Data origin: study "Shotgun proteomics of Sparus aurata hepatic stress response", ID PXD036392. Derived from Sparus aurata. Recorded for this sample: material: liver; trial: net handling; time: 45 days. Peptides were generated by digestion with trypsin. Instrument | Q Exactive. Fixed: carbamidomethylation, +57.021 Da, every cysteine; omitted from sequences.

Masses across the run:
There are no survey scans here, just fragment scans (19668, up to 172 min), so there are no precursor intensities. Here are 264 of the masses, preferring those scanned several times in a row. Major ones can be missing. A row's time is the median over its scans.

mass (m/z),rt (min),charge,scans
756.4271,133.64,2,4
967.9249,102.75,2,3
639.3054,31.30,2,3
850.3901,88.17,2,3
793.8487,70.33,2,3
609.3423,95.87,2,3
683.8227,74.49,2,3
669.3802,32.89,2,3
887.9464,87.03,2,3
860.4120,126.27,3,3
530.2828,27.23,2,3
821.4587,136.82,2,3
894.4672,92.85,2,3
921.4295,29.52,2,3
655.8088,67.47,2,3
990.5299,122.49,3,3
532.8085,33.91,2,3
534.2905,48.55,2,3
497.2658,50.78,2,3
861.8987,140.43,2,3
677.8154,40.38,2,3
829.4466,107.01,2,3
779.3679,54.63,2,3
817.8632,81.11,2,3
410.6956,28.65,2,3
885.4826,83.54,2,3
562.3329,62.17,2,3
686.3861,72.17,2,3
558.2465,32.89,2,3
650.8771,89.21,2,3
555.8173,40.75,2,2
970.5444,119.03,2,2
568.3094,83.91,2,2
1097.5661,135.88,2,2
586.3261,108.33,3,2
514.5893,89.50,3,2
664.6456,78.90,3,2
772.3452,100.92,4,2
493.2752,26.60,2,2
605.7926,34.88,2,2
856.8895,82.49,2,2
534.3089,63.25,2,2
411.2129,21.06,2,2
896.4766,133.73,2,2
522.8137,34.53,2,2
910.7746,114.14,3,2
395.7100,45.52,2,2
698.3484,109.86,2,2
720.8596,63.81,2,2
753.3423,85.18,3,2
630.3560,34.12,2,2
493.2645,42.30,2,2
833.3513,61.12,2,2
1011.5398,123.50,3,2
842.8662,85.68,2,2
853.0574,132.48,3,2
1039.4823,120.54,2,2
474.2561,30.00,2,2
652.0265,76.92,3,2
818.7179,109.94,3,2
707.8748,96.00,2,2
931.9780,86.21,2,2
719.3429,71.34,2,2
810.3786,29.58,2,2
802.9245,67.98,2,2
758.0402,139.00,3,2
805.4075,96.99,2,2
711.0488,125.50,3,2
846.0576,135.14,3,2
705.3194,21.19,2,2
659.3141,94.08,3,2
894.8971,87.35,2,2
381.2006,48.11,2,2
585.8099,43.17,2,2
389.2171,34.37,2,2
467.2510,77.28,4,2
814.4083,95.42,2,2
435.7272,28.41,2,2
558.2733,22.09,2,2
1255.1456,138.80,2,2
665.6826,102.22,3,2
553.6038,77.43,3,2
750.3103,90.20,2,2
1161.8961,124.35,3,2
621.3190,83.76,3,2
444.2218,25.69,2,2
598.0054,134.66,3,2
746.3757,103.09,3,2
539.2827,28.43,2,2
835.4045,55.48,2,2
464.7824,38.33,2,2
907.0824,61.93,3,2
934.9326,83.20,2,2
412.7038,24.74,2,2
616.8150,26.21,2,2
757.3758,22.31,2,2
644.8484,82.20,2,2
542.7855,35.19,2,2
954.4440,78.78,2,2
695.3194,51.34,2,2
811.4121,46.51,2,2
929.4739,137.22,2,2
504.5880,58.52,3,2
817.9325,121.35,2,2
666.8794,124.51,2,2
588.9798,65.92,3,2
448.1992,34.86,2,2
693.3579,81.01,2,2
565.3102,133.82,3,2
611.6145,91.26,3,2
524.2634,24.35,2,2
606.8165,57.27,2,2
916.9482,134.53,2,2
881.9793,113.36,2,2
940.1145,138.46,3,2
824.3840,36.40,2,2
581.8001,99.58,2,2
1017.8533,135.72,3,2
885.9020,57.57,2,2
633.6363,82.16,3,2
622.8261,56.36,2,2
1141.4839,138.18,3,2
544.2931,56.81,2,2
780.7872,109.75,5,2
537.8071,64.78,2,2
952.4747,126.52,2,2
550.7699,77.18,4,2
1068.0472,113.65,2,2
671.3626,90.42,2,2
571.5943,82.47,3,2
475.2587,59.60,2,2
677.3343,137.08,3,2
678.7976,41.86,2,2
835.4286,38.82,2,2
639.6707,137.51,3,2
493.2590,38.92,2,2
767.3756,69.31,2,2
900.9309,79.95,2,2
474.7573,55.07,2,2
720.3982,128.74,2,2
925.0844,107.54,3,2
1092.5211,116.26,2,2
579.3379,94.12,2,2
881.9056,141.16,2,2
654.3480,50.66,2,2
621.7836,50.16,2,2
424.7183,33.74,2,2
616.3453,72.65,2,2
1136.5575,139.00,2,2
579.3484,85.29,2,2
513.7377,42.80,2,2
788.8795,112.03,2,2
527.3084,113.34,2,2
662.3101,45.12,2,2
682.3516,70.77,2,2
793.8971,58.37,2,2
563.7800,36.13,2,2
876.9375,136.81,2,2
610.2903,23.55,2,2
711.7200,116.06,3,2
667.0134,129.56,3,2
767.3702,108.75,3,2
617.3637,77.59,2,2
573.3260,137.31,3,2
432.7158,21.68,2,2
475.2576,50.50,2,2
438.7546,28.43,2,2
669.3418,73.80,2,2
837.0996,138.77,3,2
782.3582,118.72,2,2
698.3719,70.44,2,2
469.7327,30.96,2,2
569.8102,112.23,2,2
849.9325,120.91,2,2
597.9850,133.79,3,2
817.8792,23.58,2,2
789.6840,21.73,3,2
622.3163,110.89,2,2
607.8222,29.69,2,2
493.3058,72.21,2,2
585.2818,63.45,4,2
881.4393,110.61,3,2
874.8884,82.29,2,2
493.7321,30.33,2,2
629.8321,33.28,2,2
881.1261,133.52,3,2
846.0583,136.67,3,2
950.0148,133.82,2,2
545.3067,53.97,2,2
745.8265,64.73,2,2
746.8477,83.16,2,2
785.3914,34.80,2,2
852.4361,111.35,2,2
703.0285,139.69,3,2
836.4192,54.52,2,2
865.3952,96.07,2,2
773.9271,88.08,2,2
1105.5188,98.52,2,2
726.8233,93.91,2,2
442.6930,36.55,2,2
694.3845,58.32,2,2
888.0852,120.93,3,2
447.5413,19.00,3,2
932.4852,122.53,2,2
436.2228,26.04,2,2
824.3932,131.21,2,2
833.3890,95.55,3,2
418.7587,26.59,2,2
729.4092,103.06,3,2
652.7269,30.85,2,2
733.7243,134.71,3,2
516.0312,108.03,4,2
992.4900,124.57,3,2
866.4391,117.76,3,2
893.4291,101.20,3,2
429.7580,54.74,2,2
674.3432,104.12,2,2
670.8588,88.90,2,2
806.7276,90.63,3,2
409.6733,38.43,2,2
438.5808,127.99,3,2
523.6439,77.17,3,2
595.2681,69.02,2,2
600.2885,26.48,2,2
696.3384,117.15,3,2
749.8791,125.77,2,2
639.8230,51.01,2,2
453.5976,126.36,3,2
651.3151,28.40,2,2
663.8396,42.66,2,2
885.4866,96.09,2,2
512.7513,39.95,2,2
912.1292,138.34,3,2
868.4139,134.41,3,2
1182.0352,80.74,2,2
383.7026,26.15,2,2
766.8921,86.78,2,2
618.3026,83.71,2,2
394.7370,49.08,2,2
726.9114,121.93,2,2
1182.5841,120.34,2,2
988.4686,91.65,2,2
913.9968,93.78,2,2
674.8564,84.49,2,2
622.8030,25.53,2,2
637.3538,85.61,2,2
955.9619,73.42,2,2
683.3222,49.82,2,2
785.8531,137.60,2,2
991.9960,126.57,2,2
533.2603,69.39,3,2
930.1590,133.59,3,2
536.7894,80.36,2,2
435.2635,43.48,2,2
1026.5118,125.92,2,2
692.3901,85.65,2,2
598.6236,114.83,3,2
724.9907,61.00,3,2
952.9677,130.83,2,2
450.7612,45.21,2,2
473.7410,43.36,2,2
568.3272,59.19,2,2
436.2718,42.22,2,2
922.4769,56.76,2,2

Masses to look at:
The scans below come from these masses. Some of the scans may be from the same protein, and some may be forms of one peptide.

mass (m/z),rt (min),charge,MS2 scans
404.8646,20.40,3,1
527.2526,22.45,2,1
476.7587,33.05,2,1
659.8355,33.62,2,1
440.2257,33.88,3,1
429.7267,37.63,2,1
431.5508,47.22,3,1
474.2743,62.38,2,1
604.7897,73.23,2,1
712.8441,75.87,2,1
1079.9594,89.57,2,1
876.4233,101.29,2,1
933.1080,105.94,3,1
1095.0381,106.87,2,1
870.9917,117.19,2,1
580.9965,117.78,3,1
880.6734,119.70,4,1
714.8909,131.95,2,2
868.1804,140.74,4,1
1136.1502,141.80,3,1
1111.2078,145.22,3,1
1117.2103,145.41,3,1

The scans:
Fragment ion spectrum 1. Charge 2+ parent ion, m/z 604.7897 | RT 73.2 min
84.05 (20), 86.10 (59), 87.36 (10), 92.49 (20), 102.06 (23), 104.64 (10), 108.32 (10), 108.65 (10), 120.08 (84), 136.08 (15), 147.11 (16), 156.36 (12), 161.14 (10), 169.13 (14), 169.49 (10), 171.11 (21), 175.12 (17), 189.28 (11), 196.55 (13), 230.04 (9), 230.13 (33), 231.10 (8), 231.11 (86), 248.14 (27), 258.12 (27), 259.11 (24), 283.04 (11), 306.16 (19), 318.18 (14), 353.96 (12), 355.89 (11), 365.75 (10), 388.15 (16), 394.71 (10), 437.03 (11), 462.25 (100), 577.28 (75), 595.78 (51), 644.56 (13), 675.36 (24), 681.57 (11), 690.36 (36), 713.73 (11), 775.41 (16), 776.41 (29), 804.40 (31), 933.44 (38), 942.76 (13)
Fragment annotation:
| m/z | ion |
|---|---|
| 84.05 | imm E-H2O |
| 86.10 | imm L/I |
| 102.06 | imm E |
| 120.08 | imm F |
| 175.12 | y1 |
| 248.14 | a2 |
| 258.12 | b2-H2O |
| 259.11 | b2-NH3 |
| 306.16 | y2 |
| 388.15 | b3-NH3 |
| 462.25 | y4 |
| 577.28 | y5 |
| 595.78 | parent-H2O++ |
| 690.36 | y6 |
| 804.40 | y7 |
| 933.44 | y8 |
Hits:
#1 QFENLDGVMR (confidence 99%)
Protein: Formimidoyltransferase-cyclodeaminase (FTCD, A0A671YZ77)

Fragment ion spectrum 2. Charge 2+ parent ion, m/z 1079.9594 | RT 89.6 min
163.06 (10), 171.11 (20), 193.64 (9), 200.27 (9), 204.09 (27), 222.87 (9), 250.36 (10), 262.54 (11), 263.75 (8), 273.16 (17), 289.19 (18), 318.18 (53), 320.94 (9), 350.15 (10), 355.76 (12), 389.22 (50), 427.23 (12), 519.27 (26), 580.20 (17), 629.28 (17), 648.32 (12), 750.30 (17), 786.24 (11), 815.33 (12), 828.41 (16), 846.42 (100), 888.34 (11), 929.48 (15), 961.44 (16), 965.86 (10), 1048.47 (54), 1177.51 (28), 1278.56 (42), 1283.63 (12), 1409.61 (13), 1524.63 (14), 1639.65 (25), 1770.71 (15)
Fragment annotation:
| m/z | ion |
|---|---|
| 171.11 | b2 |
| 289.19 | y3 |
| 318.18 | b3 |
| 350.15 | internal FAM |
| 389.22 | b4 |
| 519.27 | y5 |
| 629.28 | internal PTETEA |
| 648.32 | y6 |
| 750.30 | b7 |
| 828.41 | y8-H2O |
| 846.42 | y8 |
| 961.44 | y9 |
| 1048.47 | y10 |
| 1177.51 | y11 |
| 1278.56 | y12 |
| 1409.61 | y13 |
| 1524.63 | y14 |
| 1639.65 | y15 |
| 1770.71 | y16 |
Hits:
#1 AVFAMDDMTESDPTETEAAK (confidence 99%)
Protein: Succinate--CoA ligase [GDP-forming] subunit beta, mitochondrial (SUCLG2, A0A671V0Y0)

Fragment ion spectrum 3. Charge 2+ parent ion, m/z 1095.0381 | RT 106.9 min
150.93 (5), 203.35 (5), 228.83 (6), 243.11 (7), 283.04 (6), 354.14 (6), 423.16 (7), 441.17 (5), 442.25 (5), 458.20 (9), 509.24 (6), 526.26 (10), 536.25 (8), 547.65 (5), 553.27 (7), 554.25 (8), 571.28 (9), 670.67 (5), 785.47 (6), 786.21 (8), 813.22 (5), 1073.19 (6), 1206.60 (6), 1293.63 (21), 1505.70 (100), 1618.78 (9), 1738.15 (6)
Fragment annotation:
| m/z | ion |
|---|---|
| 243.11 | internal GNA |
| 441.17 | b5-NH3 |
| 458.20 | b5 |
| 553.27 | b6-H2O |
| 554.25 | b6-NH3 |
| 571.28 | b6 |
| 1206.60 | y10 |
| 1293.63 | y11 |
| 1505.70 | y13 |
| 1618.78 | y14 |
Hits:
#1 SQGNALIPDSPAEQALMYQR (confidence 90%)
Protein: Glutathione S-transferase rho (LOC115578778, A0A671U177)

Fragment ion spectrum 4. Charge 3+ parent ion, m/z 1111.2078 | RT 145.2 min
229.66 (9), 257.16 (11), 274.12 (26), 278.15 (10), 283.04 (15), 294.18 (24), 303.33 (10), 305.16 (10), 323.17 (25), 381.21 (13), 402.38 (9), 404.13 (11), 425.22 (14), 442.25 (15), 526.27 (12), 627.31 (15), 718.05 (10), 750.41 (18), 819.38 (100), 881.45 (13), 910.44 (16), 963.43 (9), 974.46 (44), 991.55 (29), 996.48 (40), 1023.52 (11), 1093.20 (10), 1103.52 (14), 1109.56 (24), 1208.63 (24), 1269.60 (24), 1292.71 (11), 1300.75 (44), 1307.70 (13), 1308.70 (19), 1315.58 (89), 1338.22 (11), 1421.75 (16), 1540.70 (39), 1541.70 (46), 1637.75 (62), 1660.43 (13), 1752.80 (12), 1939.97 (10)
Fragment annotation:
| m/z | ion |
|---|---|
| 274.12 | b2 |
| 278.15 | y2 |
| 294.18 | internal PPV |
| 305.16 | y5-H2O++ |
| 323.17 | internal PPQ |
| 381.21 | internal PPVS |
| 425.22 | y3 |
| 526.27 | y4 |
| 627.31 | y5 |
| 819.38 | y14++ |
| 910.44 | b9 |
| 974.46 | y8 |
| 1023.52 | b10 |
| 1103.52 | y9 |
| 1269.60 | b12 |
| 1315.58 | y11 |
| 1540.70 | y13 |
| 1541.70 | y13 M+1 |
| 1637.75 | y14 |
Hits:
#1 LCPPVSGQALMDLVVNPPQPDEPSYTTFMK (confidence 90%)
Protein: alanine transaminase (B6A7X7)

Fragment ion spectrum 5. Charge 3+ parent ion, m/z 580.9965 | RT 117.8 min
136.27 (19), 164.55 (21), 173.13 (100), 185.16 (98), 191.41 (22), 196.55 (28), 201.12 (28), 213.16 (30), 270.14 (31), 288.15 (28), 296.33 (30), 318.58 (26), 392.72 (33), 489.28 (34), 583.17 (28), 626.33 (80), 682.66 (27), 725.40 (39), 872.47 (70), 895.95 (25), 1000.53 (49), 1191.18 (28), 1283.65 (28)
Fragment annotation:
| m/z | ion |
|---|---|
| 173.13 | internal SL-CO |
| 185.16 | a2 |
| 201.12 | internal SL |
| 213.16 | b2 |
| 270.14 | internal SLS-H2O |
| 288.15 | internal SLS |
| 489.28 | y5 |
| 626.33 | y6 |
| 725.40 | y7 |
| 872.47 | y8 |
| 1000.53 | y9 |
Hits:
#1 LVSLSLQQFVHSVGAR (confidence 90%)
Protein: Formimidoyltransferase-cyclodeaminase (FTCD, A0A671YZ77)

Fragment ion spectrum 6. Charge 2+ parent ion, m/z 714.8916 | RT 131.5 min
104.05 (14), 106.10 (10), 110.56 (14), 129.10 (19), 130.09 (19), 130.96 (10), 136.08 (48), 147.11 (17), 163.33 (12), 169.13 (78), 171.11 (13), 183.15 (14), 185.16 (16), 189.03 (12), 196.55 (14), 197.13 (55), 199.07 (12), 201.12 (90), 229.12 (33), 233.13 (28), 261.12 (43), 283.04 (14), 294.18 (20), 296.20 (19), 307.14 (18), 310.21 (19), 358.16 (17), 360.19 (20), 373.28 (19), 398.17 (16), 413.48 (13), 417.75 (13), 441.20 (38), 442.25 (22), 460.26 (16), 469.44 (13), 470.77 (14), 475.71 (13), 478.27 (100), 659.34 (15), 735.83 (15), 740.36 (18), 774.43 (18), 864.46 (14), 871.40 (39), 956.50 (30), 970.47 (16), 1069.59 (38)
Fragment annotation:
| m/z | ion |
|---|---|
| 129.10 | y1-H2O |
| 130.09 | y1-NH3 |
| 136.08 | imm Y |
| 147.11 | y1 |
| 233.13 | a2 |
| 261.12 | b2 |
| 310.21 | internal PVL |
| 360.19 | b3 |
| 373.28 | y3 |
| 398.17 | internal YYA |
| 659.34 | b6 |
| 956.50 | y8 |
| 1069.59 | y9 |
Hits:
#1 YPVLGEYYALLK (confidence 99%)
Protein: Glutathione S-transferase rho (LOC115578778, A0A671U177)
Probably co-isolated: DLETVMFDPSFK (2+), giving b2 229.12, y2 294.18, b3 358.16, y4 478.27, y6 740.36, y7 871.40, y8 970.47

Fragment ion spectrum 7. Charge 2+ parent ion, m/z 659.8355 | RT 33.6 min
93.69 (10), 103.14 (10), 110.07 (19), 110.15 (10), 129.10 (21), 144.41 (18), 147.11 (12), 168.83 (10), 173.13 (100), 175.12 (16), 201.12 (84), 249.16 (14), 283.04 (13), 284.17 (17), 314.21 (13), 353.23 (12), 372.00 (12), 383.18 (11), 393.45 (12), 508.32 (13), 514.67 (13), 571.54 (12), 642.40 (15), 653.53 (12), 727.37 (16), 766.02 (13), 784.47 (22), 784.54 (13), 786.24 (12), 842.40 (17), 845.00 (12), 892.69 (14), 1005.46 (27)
Fragment annotation:
| m/z | ion |
|---|---|
| 110.07 | imm H |
| 129.10 | y1-H2O |
| 147.11 | y1 |
| 173.13 | a2 |
| 201.12 | b2 |
| 284.17 | y2 |
| 314.21 | b3 |
| 727.37 | y6 |
| 842.40 | y7 |
| 1005.46 | y8 |
Hits:
#1 SILYDEQSVHK (confidence 99%)
Protein: Proteasome subunit alpha type (PSMA2, A0A671WDG8)

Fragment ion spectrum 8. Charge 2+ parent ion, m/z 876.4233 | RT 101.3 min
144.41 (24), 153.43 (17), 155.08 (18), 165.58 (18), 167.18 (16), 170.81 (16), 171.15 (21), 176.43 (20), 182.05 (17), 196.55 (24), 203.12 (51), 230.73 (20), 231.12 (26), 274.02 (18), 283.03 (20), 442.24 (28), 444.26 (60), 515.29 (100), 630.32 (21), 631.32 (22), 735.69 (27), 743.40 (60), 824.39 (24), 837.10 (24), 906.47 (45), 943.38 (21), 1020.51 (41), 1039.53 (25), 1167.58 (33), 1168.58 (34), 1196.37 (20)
Fragment annotation:
| m/z | ion |
|---|---|
| 155.08 | internal GP |
| 203.12 | a2 |
| 231.12 | b2 |
| 444.26 | y4 |
| 515.29 | y5 |
| 630.32 | y6 |
| 743.40 | y7 |
| 906.47 | y8 |
| 1020.51 | y9 |
| 1167.58 | y10 |
| 1168.58 | y10 M+1 |
Hits:
#1 VMEGPAFNYLDAPATR (confidence 99%)
Protein: Pyruvate dehydrogenase E1 component subunit beta (PDHB, A0A671XX00)

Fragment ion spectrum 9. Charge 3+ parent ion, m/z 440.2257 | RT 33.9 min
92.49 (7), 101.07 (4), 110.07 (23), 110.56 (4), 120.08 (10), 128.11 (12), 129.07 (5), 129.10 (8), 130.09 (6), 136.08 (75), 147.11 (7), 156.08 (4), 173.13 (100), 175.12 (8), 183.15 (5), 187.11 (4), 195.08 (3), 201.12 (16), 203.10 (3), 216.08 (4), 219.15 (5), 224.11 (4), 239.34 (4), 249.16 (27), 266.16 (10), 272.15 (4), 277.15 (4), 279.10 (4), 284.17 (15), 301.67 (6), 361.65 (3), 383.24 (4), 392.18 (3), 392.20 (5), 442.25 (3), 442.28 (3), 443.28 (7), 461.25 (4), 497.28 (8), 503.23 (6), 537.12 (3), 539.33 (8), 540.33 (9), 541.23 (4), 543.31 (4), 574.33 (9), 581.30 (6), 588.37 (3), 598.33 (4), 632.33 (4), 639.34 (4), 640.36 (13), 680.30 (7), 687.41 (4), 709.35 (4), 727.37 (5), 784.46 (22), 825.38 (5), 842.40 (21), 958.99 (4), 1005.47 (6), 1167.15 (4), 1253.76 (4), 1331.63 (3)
The same neutral mass as scan 7, in a different charge state and at about the same time. Recurring here: that scan's b2, y1, y2, y6, y7 and y8.
Fragment annotation:
| m/z | ion |
|---|---|
| 101.07 | imm Q |
| 110.07 | imm H |
| 129.10 | y1-H2O |
| 130.09 | y1-NH3 |
| 136.08 | imm Y |
| 147.11 | y1 |
| 173.13 | a2 |
| 187.11 | internal SV |
| 201.12 | b2 |
| 249.16 | internal LY-CO |
| 266.16 | y2-H2O |
| 277.15 | internal LY |
| 279.10 | internal YD |
| 284.17 | y2 |
| 383.24 | y3 |
| 392.18 | internal LYD |
| 503.23 | y8++ |
| 581.30 | y5-NH3 |
| 598.33 | y5 |
| 709.35 | y6-H2O |
| 727.37 | y6 |
| 825.38 | y7-NH3 |
| 842.40 | y7 |
| 1005.47 | y8 |
Hits:
#1 SILYDEQSVHK (confidence 99%)
Protein: Proteasome subunit alpha type (PSMA2, A0A671WDG8)

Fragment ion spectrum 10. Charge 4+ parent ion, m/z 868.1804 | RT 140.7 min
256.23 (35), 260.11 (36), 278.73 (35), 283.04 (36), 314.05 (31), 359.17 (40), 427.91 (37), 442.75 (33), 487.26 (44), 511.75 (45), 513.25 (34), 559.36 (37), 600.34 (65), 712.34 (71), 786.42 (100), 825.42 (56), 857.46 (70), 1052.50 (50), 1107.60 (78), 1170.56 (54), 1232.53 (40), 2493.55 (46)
Fragment annotation:
| m/z | ion |
|---|---|
| 487.26 | y4 |
| 511.75 | b9-H2O++ |
| 513.25 | b4 |
| 600.34 | y5 |
| 712.34 | b6 |
| 786.42 | y6 |
| 825.42 | b7 |
| 857.46 | y7 |
| 1107.60 | y9 |
Hits:
#1 VHEFQAINTEVVACSVDSQFTHLAWINTPR (confidence 90%)
Protein: thioredoxin-dependent peroxiredoxin (PRDX4, A0A671TQ81)

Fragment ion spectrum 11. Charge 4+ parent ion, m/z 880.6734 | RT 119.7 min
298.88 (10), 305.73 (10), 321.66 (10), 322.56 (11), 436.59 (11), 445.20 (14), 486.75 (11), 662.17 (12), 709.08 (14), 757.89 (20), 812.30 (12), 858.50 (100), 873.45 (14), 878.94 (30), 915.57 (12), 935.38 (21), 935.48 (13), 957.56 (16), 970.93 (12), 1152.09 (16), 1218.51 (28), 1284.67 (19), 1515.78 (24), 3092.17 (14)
Fragment annotation:
| m/z | ion |
|---|---|
| 757.89 | y13++ |
| 858.50 | y8 |
| 878.94 | y16++ |
| 935.38 | b10 |
| 935.48 | y17++ |
| 957.56 | y9 |
| 1218.51 | b12 |
Hits:
#1 GSPPDHSAGEPWPSFTIGGQPYCHVPASLITTR (confidence 60%)
Protein: Formiminotransferase cyclodeaminase N-terminal like 1 (ftcdnl1, A0A671V7N3), if the peptide is right

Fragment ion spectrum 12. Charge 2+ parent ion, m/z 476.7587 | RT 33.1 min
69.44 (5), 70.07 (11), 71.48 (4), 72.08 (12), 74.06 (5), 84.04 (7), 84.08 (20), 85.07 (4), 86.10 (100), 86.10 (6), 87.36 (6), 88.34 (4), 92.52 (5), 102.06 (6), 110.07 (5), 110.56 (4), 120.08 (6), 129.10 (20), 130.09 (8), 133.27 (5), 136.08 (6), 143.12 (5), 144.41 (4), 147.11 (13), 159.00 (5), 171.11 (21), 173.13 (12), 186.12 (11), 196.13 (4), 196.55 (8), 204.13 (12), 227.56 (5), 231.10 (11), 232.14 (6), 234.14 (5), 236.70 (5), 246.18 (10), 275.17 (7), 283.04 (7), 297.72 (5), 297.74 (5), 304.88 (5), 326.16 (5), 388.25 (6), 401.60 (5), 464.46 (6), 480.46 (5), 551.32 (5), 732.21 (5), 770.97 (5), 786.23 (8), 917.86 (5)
Fragment annotation:
| m/z | ion |
|---|---|
| 84.08 | imm K-NH3 |
| 86.10 | imm L/I |
| 129.10 | y1-H2O |
| 130.09 | y1-NH3 |
| 136.08 | imm Y |
| 143.12 | a2 |
| 147.11 | y1 |
| 171.11 | b2 |
| 186.12 | y2-H2O |
| 204.13 | y2 |
| 275.17 | y3 |
| 388.25 | y4 |
| 551.32 | y5 |
Hits:
#1 LGSGSYLAGK (confidence 99%)
Protein: Glutathione S-transferase rho (LOC115578778, A0A671U177)

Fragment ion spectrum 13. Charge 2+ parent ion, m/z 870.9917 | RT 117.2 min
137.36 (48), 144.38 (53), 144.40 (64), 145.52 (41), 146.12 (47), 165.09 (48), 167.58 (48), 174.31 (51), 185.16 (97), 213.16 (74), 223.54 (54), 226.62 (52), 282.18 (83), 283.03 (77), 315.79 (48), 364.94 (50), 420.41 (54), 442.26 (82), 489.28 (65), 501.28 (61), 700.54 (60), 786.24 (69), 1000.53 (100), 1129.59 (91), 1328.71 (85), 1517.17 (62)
The same neutral mass as scan 5, at another charge. Shared peaks include scan 5's b2, y5 and y9.
Fragment annotation:
| m/z | ion |
|---|---|
| 185.16 | a2 |
| 213.16 | b2 |
| 282.18 | b3-H2O |
| 489.28 | y5 |
| 1000.53 | y9 |
| 1328.71 | y12 |
Hits:
#1 LVSLSLQQFVHSVGAR (confidence 90%)
Protein: Formimidoyltransferase-cyclodeaminase (FTCD, A0A671YZ77)

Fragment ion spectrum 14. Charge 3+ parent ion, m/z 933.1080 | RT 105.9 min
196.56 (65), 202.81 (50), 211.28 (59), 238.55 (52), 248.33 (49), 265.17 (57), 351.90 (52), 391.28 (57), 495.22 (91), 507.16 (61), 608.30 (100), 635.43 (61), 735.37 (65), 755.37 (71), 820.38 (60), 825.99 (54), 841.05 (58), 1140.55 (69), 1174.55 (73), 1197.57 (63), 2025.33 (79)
Fragment annotation:
| m/z | ion |
|---|---|
| 495.22 | y4 |
| 608.30 | y5 |
| 735.37 | b8-H2O |
| 755.37 | y6 |
| 820.38 | y15-H2O++ |
| 1140.55 | b12 |
| 1174.55 | y10 |
| 1197.57 | b13 |
Hits:
#1 HTGSGILSMANAGPNTNGSQFFICTSK (confidence 60%)
Protein: Peptidyl-prolyl cis-trans isomerase (PPIF, A0A671XFE4), if the peptide is right

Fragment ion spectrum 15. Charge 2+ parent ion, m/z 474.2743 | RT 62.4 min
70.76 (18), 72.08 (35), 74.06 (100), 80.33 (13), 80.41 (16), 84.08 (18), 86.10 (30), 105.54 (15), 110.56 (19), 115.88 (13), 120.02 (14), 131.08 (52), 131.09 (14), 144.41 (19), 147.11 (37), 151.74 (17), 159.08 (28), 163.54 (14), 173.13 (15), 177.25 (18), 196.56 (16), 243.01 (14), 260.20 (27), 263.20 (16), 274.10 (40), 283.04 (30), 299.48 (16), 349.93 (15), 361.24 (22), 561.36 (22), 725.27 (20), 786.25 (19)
Fragment annotation:
| m/z | ion |
|---|---|
| 74.06 | a1 |
| 84.08 | imm K-NH3 |
| 86.10 | imm L/I |
| 131.08 | a2 |
| 147.11 | y1 |
| 159.08 | b2 |
| 260.20 | y2 |
| 274.10 | b3 |
| 361.24 | y3 |
| 561.36 | y5 |
Hits:
#1 TGDLSLTLK (confidence 99%)
Protein: Uncharacterized LOC115589959 (LOC115589959, A0A671VAR3)

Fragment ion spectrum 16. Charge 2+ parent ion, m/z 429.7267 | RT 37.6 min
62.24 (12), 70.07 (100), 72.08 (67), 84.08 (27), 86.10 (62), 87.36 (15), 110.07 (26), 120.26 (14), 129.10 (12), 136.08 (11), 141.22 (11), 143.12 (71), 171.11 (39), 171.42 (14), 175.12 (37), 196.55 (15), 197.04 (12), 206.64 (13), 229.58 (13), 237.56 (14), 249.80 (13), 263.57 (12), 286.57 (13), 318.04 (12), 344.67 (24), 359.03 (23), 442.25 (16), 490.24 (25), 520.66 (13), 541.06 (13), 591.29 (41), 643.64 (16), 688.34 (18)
Fragment annotation:
| m/z | ion |
|---|---|
| 70.07 | imm P |
| 72.08 | imm V |
| 143.12 | a2 |
| 171.11 | b2 |
| 175.12 | y1 |
| 344.67 | y5++ |
| 490.24 | y3 |
| 591.29 | y4 |
| 688.34 | y5 |
Hits:
#1 AVPTWER (confidence 90%)
Protein: vitamin-K-epoxide reductase (warfarin-sensitive) (vkorc1, A0A671YEJ2)

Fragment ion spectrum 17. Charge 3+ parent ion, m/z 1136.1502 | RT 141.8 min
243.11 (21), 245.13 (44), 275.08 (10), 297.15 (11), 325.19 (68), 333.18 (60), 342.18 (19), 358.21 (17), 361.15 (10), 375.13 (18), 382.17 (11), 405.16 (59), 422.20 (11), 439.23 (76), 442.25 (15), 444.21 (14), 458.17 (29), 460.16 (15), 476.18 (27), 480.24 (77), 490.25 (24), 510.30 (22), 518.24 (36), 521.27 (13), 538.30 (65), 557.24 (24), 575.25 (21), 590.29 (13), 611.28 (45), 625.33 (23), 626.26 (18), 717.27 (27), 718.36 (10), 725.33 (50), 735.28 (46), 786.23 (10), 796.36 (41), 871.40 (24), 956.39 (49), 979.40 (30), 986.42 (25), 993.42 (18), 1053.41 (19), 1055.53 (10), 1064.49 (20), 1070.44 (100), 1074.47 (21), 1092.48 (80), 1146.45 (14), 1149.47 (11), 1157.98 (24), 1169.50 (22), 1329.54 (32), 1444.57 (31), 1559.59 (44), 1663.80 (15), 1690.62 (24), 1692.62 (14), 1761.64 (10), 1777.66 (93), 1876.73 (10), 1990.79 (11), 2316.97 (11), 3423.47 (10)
Fragment annotation:
| m/z | ion |
|---|---|
| 243.11 | internal QN |
| 245.13 | internal PF |
| 275.08 | internal NC |
| 325.19 | internal PVQ |
| 333.18 | y3 |
| 342.18 | internal VQN |
| 358.21 | internal PFI |
| 361.15 | b4 |
| 375.13 | internal DVC |
| 405.16 | internal CPF |
| 439.23 | internal PVQN |
| 458.17 | b5-H2O |
| 460.16 | internal NCAN |
| 476.18 | b5 |
| 480.24 | y4 |
| 518.24 | internal CPFI |
| 538.30 | internal PVQNV |
| 557.24 | b6-H2O |
| 575.25 | b6 |
| 611.28 | y5 |
| 625.33 | internal PVQNVS |
| 717.27 | b7-H2O |
| 725.33 | y6 |
| 735.28 | b7 |
| 796.36 | y7 |
| 956.39 | y8 |
| 979.40 | b9 |
| 1053.41 | y9-NH3 |
| 1064.49 | a10 |
| 1070.44 | y9 |
| 1074.47 | b10-H2O |
| 1092.48 | b10 |
| 1149.47 | y20-NH3++ |
| 1157.98 | y20++ |
| 1169.50 | y10 |
| 1329.54 | y11 |
| 1444.57 | y12 |
| 1559.59 | y13 |
| 1690.62 | y14 |
| 1777.66 | y15 |
| 1876.73 | y16 |
Hits:
#1 TGAMDVCPFIPVQNVSMDDCVNCANMFGEK (confidence 99%)
Protein: Formimidoyltransferase-cyclodeaminase (FTCD, A0A671YZ77)

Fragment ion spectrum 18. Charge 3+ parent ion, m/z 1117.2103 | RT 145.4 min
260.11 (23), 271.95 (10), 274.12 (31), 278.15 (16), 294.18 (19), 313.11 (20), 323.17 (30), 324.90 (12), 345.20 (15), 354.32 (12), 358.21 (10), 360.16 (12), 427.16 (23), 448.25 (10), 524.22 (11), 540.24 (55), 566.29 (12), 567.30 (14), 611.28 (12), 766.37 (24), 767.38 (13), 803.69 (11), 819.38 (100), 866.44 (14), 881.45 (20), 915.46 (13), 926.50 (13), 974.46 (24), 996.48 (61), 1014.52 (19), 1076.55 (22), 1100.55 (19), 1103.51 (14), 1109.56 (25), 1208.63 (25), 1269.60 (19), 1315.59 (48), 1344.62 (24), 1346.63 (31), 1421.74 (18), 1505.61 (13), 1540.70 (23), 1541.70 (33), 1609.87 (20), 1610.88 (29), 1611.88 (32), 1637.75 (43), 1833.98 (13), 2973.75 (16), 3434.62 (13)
Fragment annotation:
| m/z | ion |
|---|---|
| 274.12 | b2 |
| 278.15 | y2 |
| 294.18 | internal PPV |
| 323.17 | internal PPQ |
| 566.29 | internal PPVSGQ |
| 567.30 | b5 |
| 819.38 | y14++ |
| 974.46 | y8 |
| 1103.51 | y9 |
| 1315.59 | y11 |
| 1540.70 | y13 |
| 1541.70 | y13 M+1 |
| 1637.75 | y14 |
Hits:
#1 LCPPVSGQALM[Oxidation]DLVVNPPQPDEPSYTTFMK picked at isotope +2 (confidence 80%)
Protein: alanine transaminase (B6A7X7), if the peptide is right

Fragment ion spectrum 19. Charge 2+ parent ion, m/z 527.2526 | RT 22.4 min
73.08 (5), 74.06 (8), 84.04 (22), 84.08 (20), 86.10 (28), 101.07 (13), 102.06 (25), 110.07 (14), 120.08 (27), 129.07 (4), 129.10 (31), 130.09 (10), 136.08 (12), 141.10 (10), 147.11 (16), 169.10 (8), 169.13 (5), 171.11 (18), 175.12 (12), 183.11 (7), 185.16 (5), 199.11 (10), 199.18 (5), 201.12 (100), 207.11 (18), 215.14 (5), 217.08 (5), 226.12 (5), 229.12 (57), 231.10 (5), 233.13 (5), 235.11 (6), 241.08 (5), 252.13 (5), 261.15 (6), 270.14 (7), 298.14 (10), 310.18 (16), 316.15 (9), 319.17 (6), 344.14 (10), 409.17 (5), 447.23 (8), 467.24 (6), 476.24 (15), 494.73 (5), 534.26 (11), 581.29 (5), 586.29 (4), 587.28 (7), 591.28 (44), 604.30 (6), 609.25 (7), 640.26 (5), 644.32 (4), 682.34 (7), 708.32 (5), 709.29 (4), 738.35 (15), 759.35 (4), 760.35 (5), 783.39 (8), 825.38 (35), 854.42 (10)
Fragment annotation:
| m/z | ion |
|---|---|
| 84.04 | imm E-H2O |
| 101.07 | imm Q |
| 102.06 | imm E |
| 120.08 | imm F |
| 175.12 | y1 |
| 201.12 | a2 |
| 207.11 | internal SF-CO |
| 217.08 | internal ES |
| 229.12 | b2 |
| 235.11 | internal SF |
| 298.14 | b3-H2O |
| 316.15 | b3 |
| 319.17 | y3 |
| 447.23 | y4 |
| 534.26 | y5 |
| 591.28 | y6 |
| 738.35 | y7 |
| 825.38 | y8 |
Hits:
#1 VESFGSQSGR (confidence 99%)
Protein: Peptidyl-prolyl cis-trans isomerase (PPIF, A0A671XFE4)
Probably co-isolated: TPATTAAEYK (2+), giving y1 147.11, b2 199.11, b3 270.14, y2 310.18, y5 581.29, y6 682.34, y7 783.39, y8 854.42

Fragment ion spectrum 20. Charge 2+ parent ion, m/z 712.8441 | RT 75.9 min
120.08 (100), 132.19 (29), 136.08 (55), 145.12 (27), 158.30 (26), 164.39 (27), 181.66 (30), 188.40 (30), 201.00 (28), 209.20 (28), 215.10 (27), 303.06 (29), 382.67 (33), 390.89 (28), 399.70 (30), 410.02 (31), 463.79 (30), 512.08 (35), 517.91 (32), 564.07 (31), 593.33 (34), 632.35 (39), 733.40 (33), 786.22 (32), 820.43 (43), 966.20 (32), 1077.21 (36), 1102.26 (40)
Fragment annotation:
| m/z | ion |
|---|---|
| 120.08 | imm F |
| 215.10 | b2 |
| 632.35 | y6 |
| 733.40 | y7 |
| 820.43 | y8 |
Hits:
#1 VDFDQSTGVAVMR (confidence 90%)
Protein: Enoyl-CoA delta isomerase 1, mitochondrial (ECI1, A0A671XLA6)

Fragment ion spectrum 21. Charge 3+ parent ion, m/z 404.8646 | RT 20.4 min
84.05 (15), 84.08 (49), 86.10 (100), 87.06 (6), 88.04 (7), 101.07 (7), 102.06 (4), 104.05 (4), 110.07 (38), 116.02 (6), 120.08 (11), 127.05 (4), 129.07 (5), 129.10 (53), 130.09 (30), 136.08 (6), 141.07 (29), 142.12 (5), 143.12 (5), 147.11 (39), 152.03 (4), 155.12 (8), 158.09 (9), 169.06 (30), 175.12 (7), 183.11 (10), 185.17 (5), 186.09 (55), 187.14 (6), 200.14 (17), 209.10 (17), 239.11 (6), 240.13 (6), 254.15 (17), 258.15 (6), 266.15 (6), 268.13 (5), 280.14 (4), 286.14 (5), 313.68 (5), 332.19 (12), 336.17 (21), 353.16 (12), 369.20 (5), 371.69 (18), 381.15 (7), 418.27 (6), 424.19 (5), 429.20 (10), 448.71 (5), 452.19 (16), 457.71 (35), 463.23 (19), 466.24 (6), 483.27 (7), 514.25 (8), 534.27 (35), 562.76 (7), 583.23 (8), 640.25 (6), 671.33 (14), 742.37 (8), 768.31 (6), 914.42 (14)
Fragment annotation:
| m/z | ion |
|---|---|
| 84.05 | imm Q-NH3 |
| 84.08 | imm K-NH3 |
| 86.10 | imm L/I |
| 87.06 | imm N |
| 88.04 | imm D |
| 101.07 | imm Q |
| 104.05 | imm M |
| 110.07 | imm H |
| 129.10 | y1-H2O |
| 130.09 | y1-NH3 |
| 147.11 | y1 |
| 158.09 | a2 |
| 169.06 | b2-NH3 |
| 186.09 | b2 |
| 209.10 | internal AH |
| 258.15 | y2-NH3 |
| 280.14 | internal AHA |
| 286.14 | internal IGD |
| 332.19 | y3 |
| 336.17 | y6++ |
| 371.69 | y7++ |
| 381.15 | internal GDAH |
| 429.20 | y8++ |
| 448.71 | y9-H2O++ |
| 457.71 | y9++ |
| 463.23 | y4 |
| 514.25 | y10++ |
| 534.27 | y5 |
| 562.76 | y11-NH3++ |
| 671.33 | y6 |
| 742.37 | y7 |
| 914.42 | y9 |
Hits:
#1 ANIGDAHAMGQK (confidence 99%)
Protein: alanine transaminase (B6A7X7)

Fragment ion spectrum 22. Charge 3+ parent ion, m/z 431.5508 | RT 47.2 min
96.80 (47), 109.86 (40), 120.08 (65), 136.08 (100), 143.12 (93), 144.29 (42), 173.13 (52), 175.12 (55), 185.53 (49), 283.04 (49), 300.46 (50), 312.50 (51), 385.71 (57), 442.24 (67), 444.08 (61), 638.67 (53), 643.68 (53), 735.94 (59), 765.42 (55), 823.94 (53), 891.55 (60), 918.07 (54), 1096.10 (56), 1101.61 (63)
Fragment annotation: no assignments
Hits: unidentified

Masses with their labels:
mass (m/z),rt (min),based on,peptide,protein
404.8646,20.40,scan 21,ANIGDAHAMGQK,alanine transaminase (B6A7X7)
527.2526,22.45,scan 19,VESFGSQSGR,PPIF
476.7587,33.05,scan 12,LGSGSYLAGK,Glutathione S-transferase rho (A0A671U177)
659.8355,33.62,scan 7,SILYDEQSVHK,PSMA2
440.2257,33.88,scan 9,SILYDEQSVHK,PSMA2
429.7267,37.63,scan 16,AVPTWER,vkorc1
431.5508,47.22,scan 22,no label,-
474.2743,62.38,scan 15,TGDLSLTLK,Uncharacterized LOC115589959 (A0A671VAR3)
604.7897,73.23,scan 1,QFENLDGVMR,FTCD
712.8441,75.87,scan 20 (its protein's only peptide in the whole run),VDFDQSTGVAVMR,ECI1 (rests on one peptide)
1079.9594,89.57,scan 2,AVFAMDDMTESDPTETEAAK,SUCLG2
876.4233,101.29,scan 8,VMEGPAFNYLDAPATR,PDHB
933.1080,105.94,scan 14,HTGSGILSMANAGPNTNGSQFFICTSK (uncertain),"PPIF, if the peptide is right"
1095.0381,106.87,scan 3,SQGNALIPDSPAEQALMYQR,Glutathione S-transferase rho (A0A671U177)
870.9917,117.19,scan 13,LVSLSLQQFVHSVGAR,FTCD
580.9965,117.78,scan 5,LVSLSLQQFVHSVGAR,FTCD
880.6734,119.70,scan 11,GSPPDHSAGEPWPSFTIGGQPYCHVPASLITTR (uncertain),"ftcdnl1, if the peptide is right"
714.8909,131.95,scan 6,YPVLGEYYALLK,Glutathione S-transferase rho (A0A671U177)
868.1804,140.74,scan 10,VHEFQAINTEVVACSVDSQFTHLAWINTPR,PRDX4
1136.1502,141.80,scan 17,TGAMDVCPFIPVQNVSMDDCVNCANMFGEK,FTCD
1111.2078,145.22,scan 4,LCPPVSGQALMDLVVNPPQPDEPSYTTFMK,alanine transaminase (B6A7X7)
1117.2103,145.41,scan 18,LCPPVSGQALM[Oxidation]DLVVNPPQPDEPSYTTFMK picked at isotope +2 (uncertain),"alanine transaminase (B6A7X7), if the peptide is right"

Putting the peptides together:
- Scans 1, 5, 13 and 17: 3 peptides of Formimidoyltransferase-cyclodeaminase (FTCD, A0A671YZ77). These scans cover residues 85-114, 334-349 and 382-391 of its 539 residues.
- Scans 3, 6 and 12: 3 peptides of Glutathione S-transferase rho (LOC115578778, A0A671U177). These scans cover residues 83-102, 154-163 and 189-200 of its 226 residues.
- Scans 4 and 21: 2 peptides of alanine transaminase (B6A7X7). These scans cover residues 84-95 and 366-395 of its 514 residues. Scan 18 may belong here too.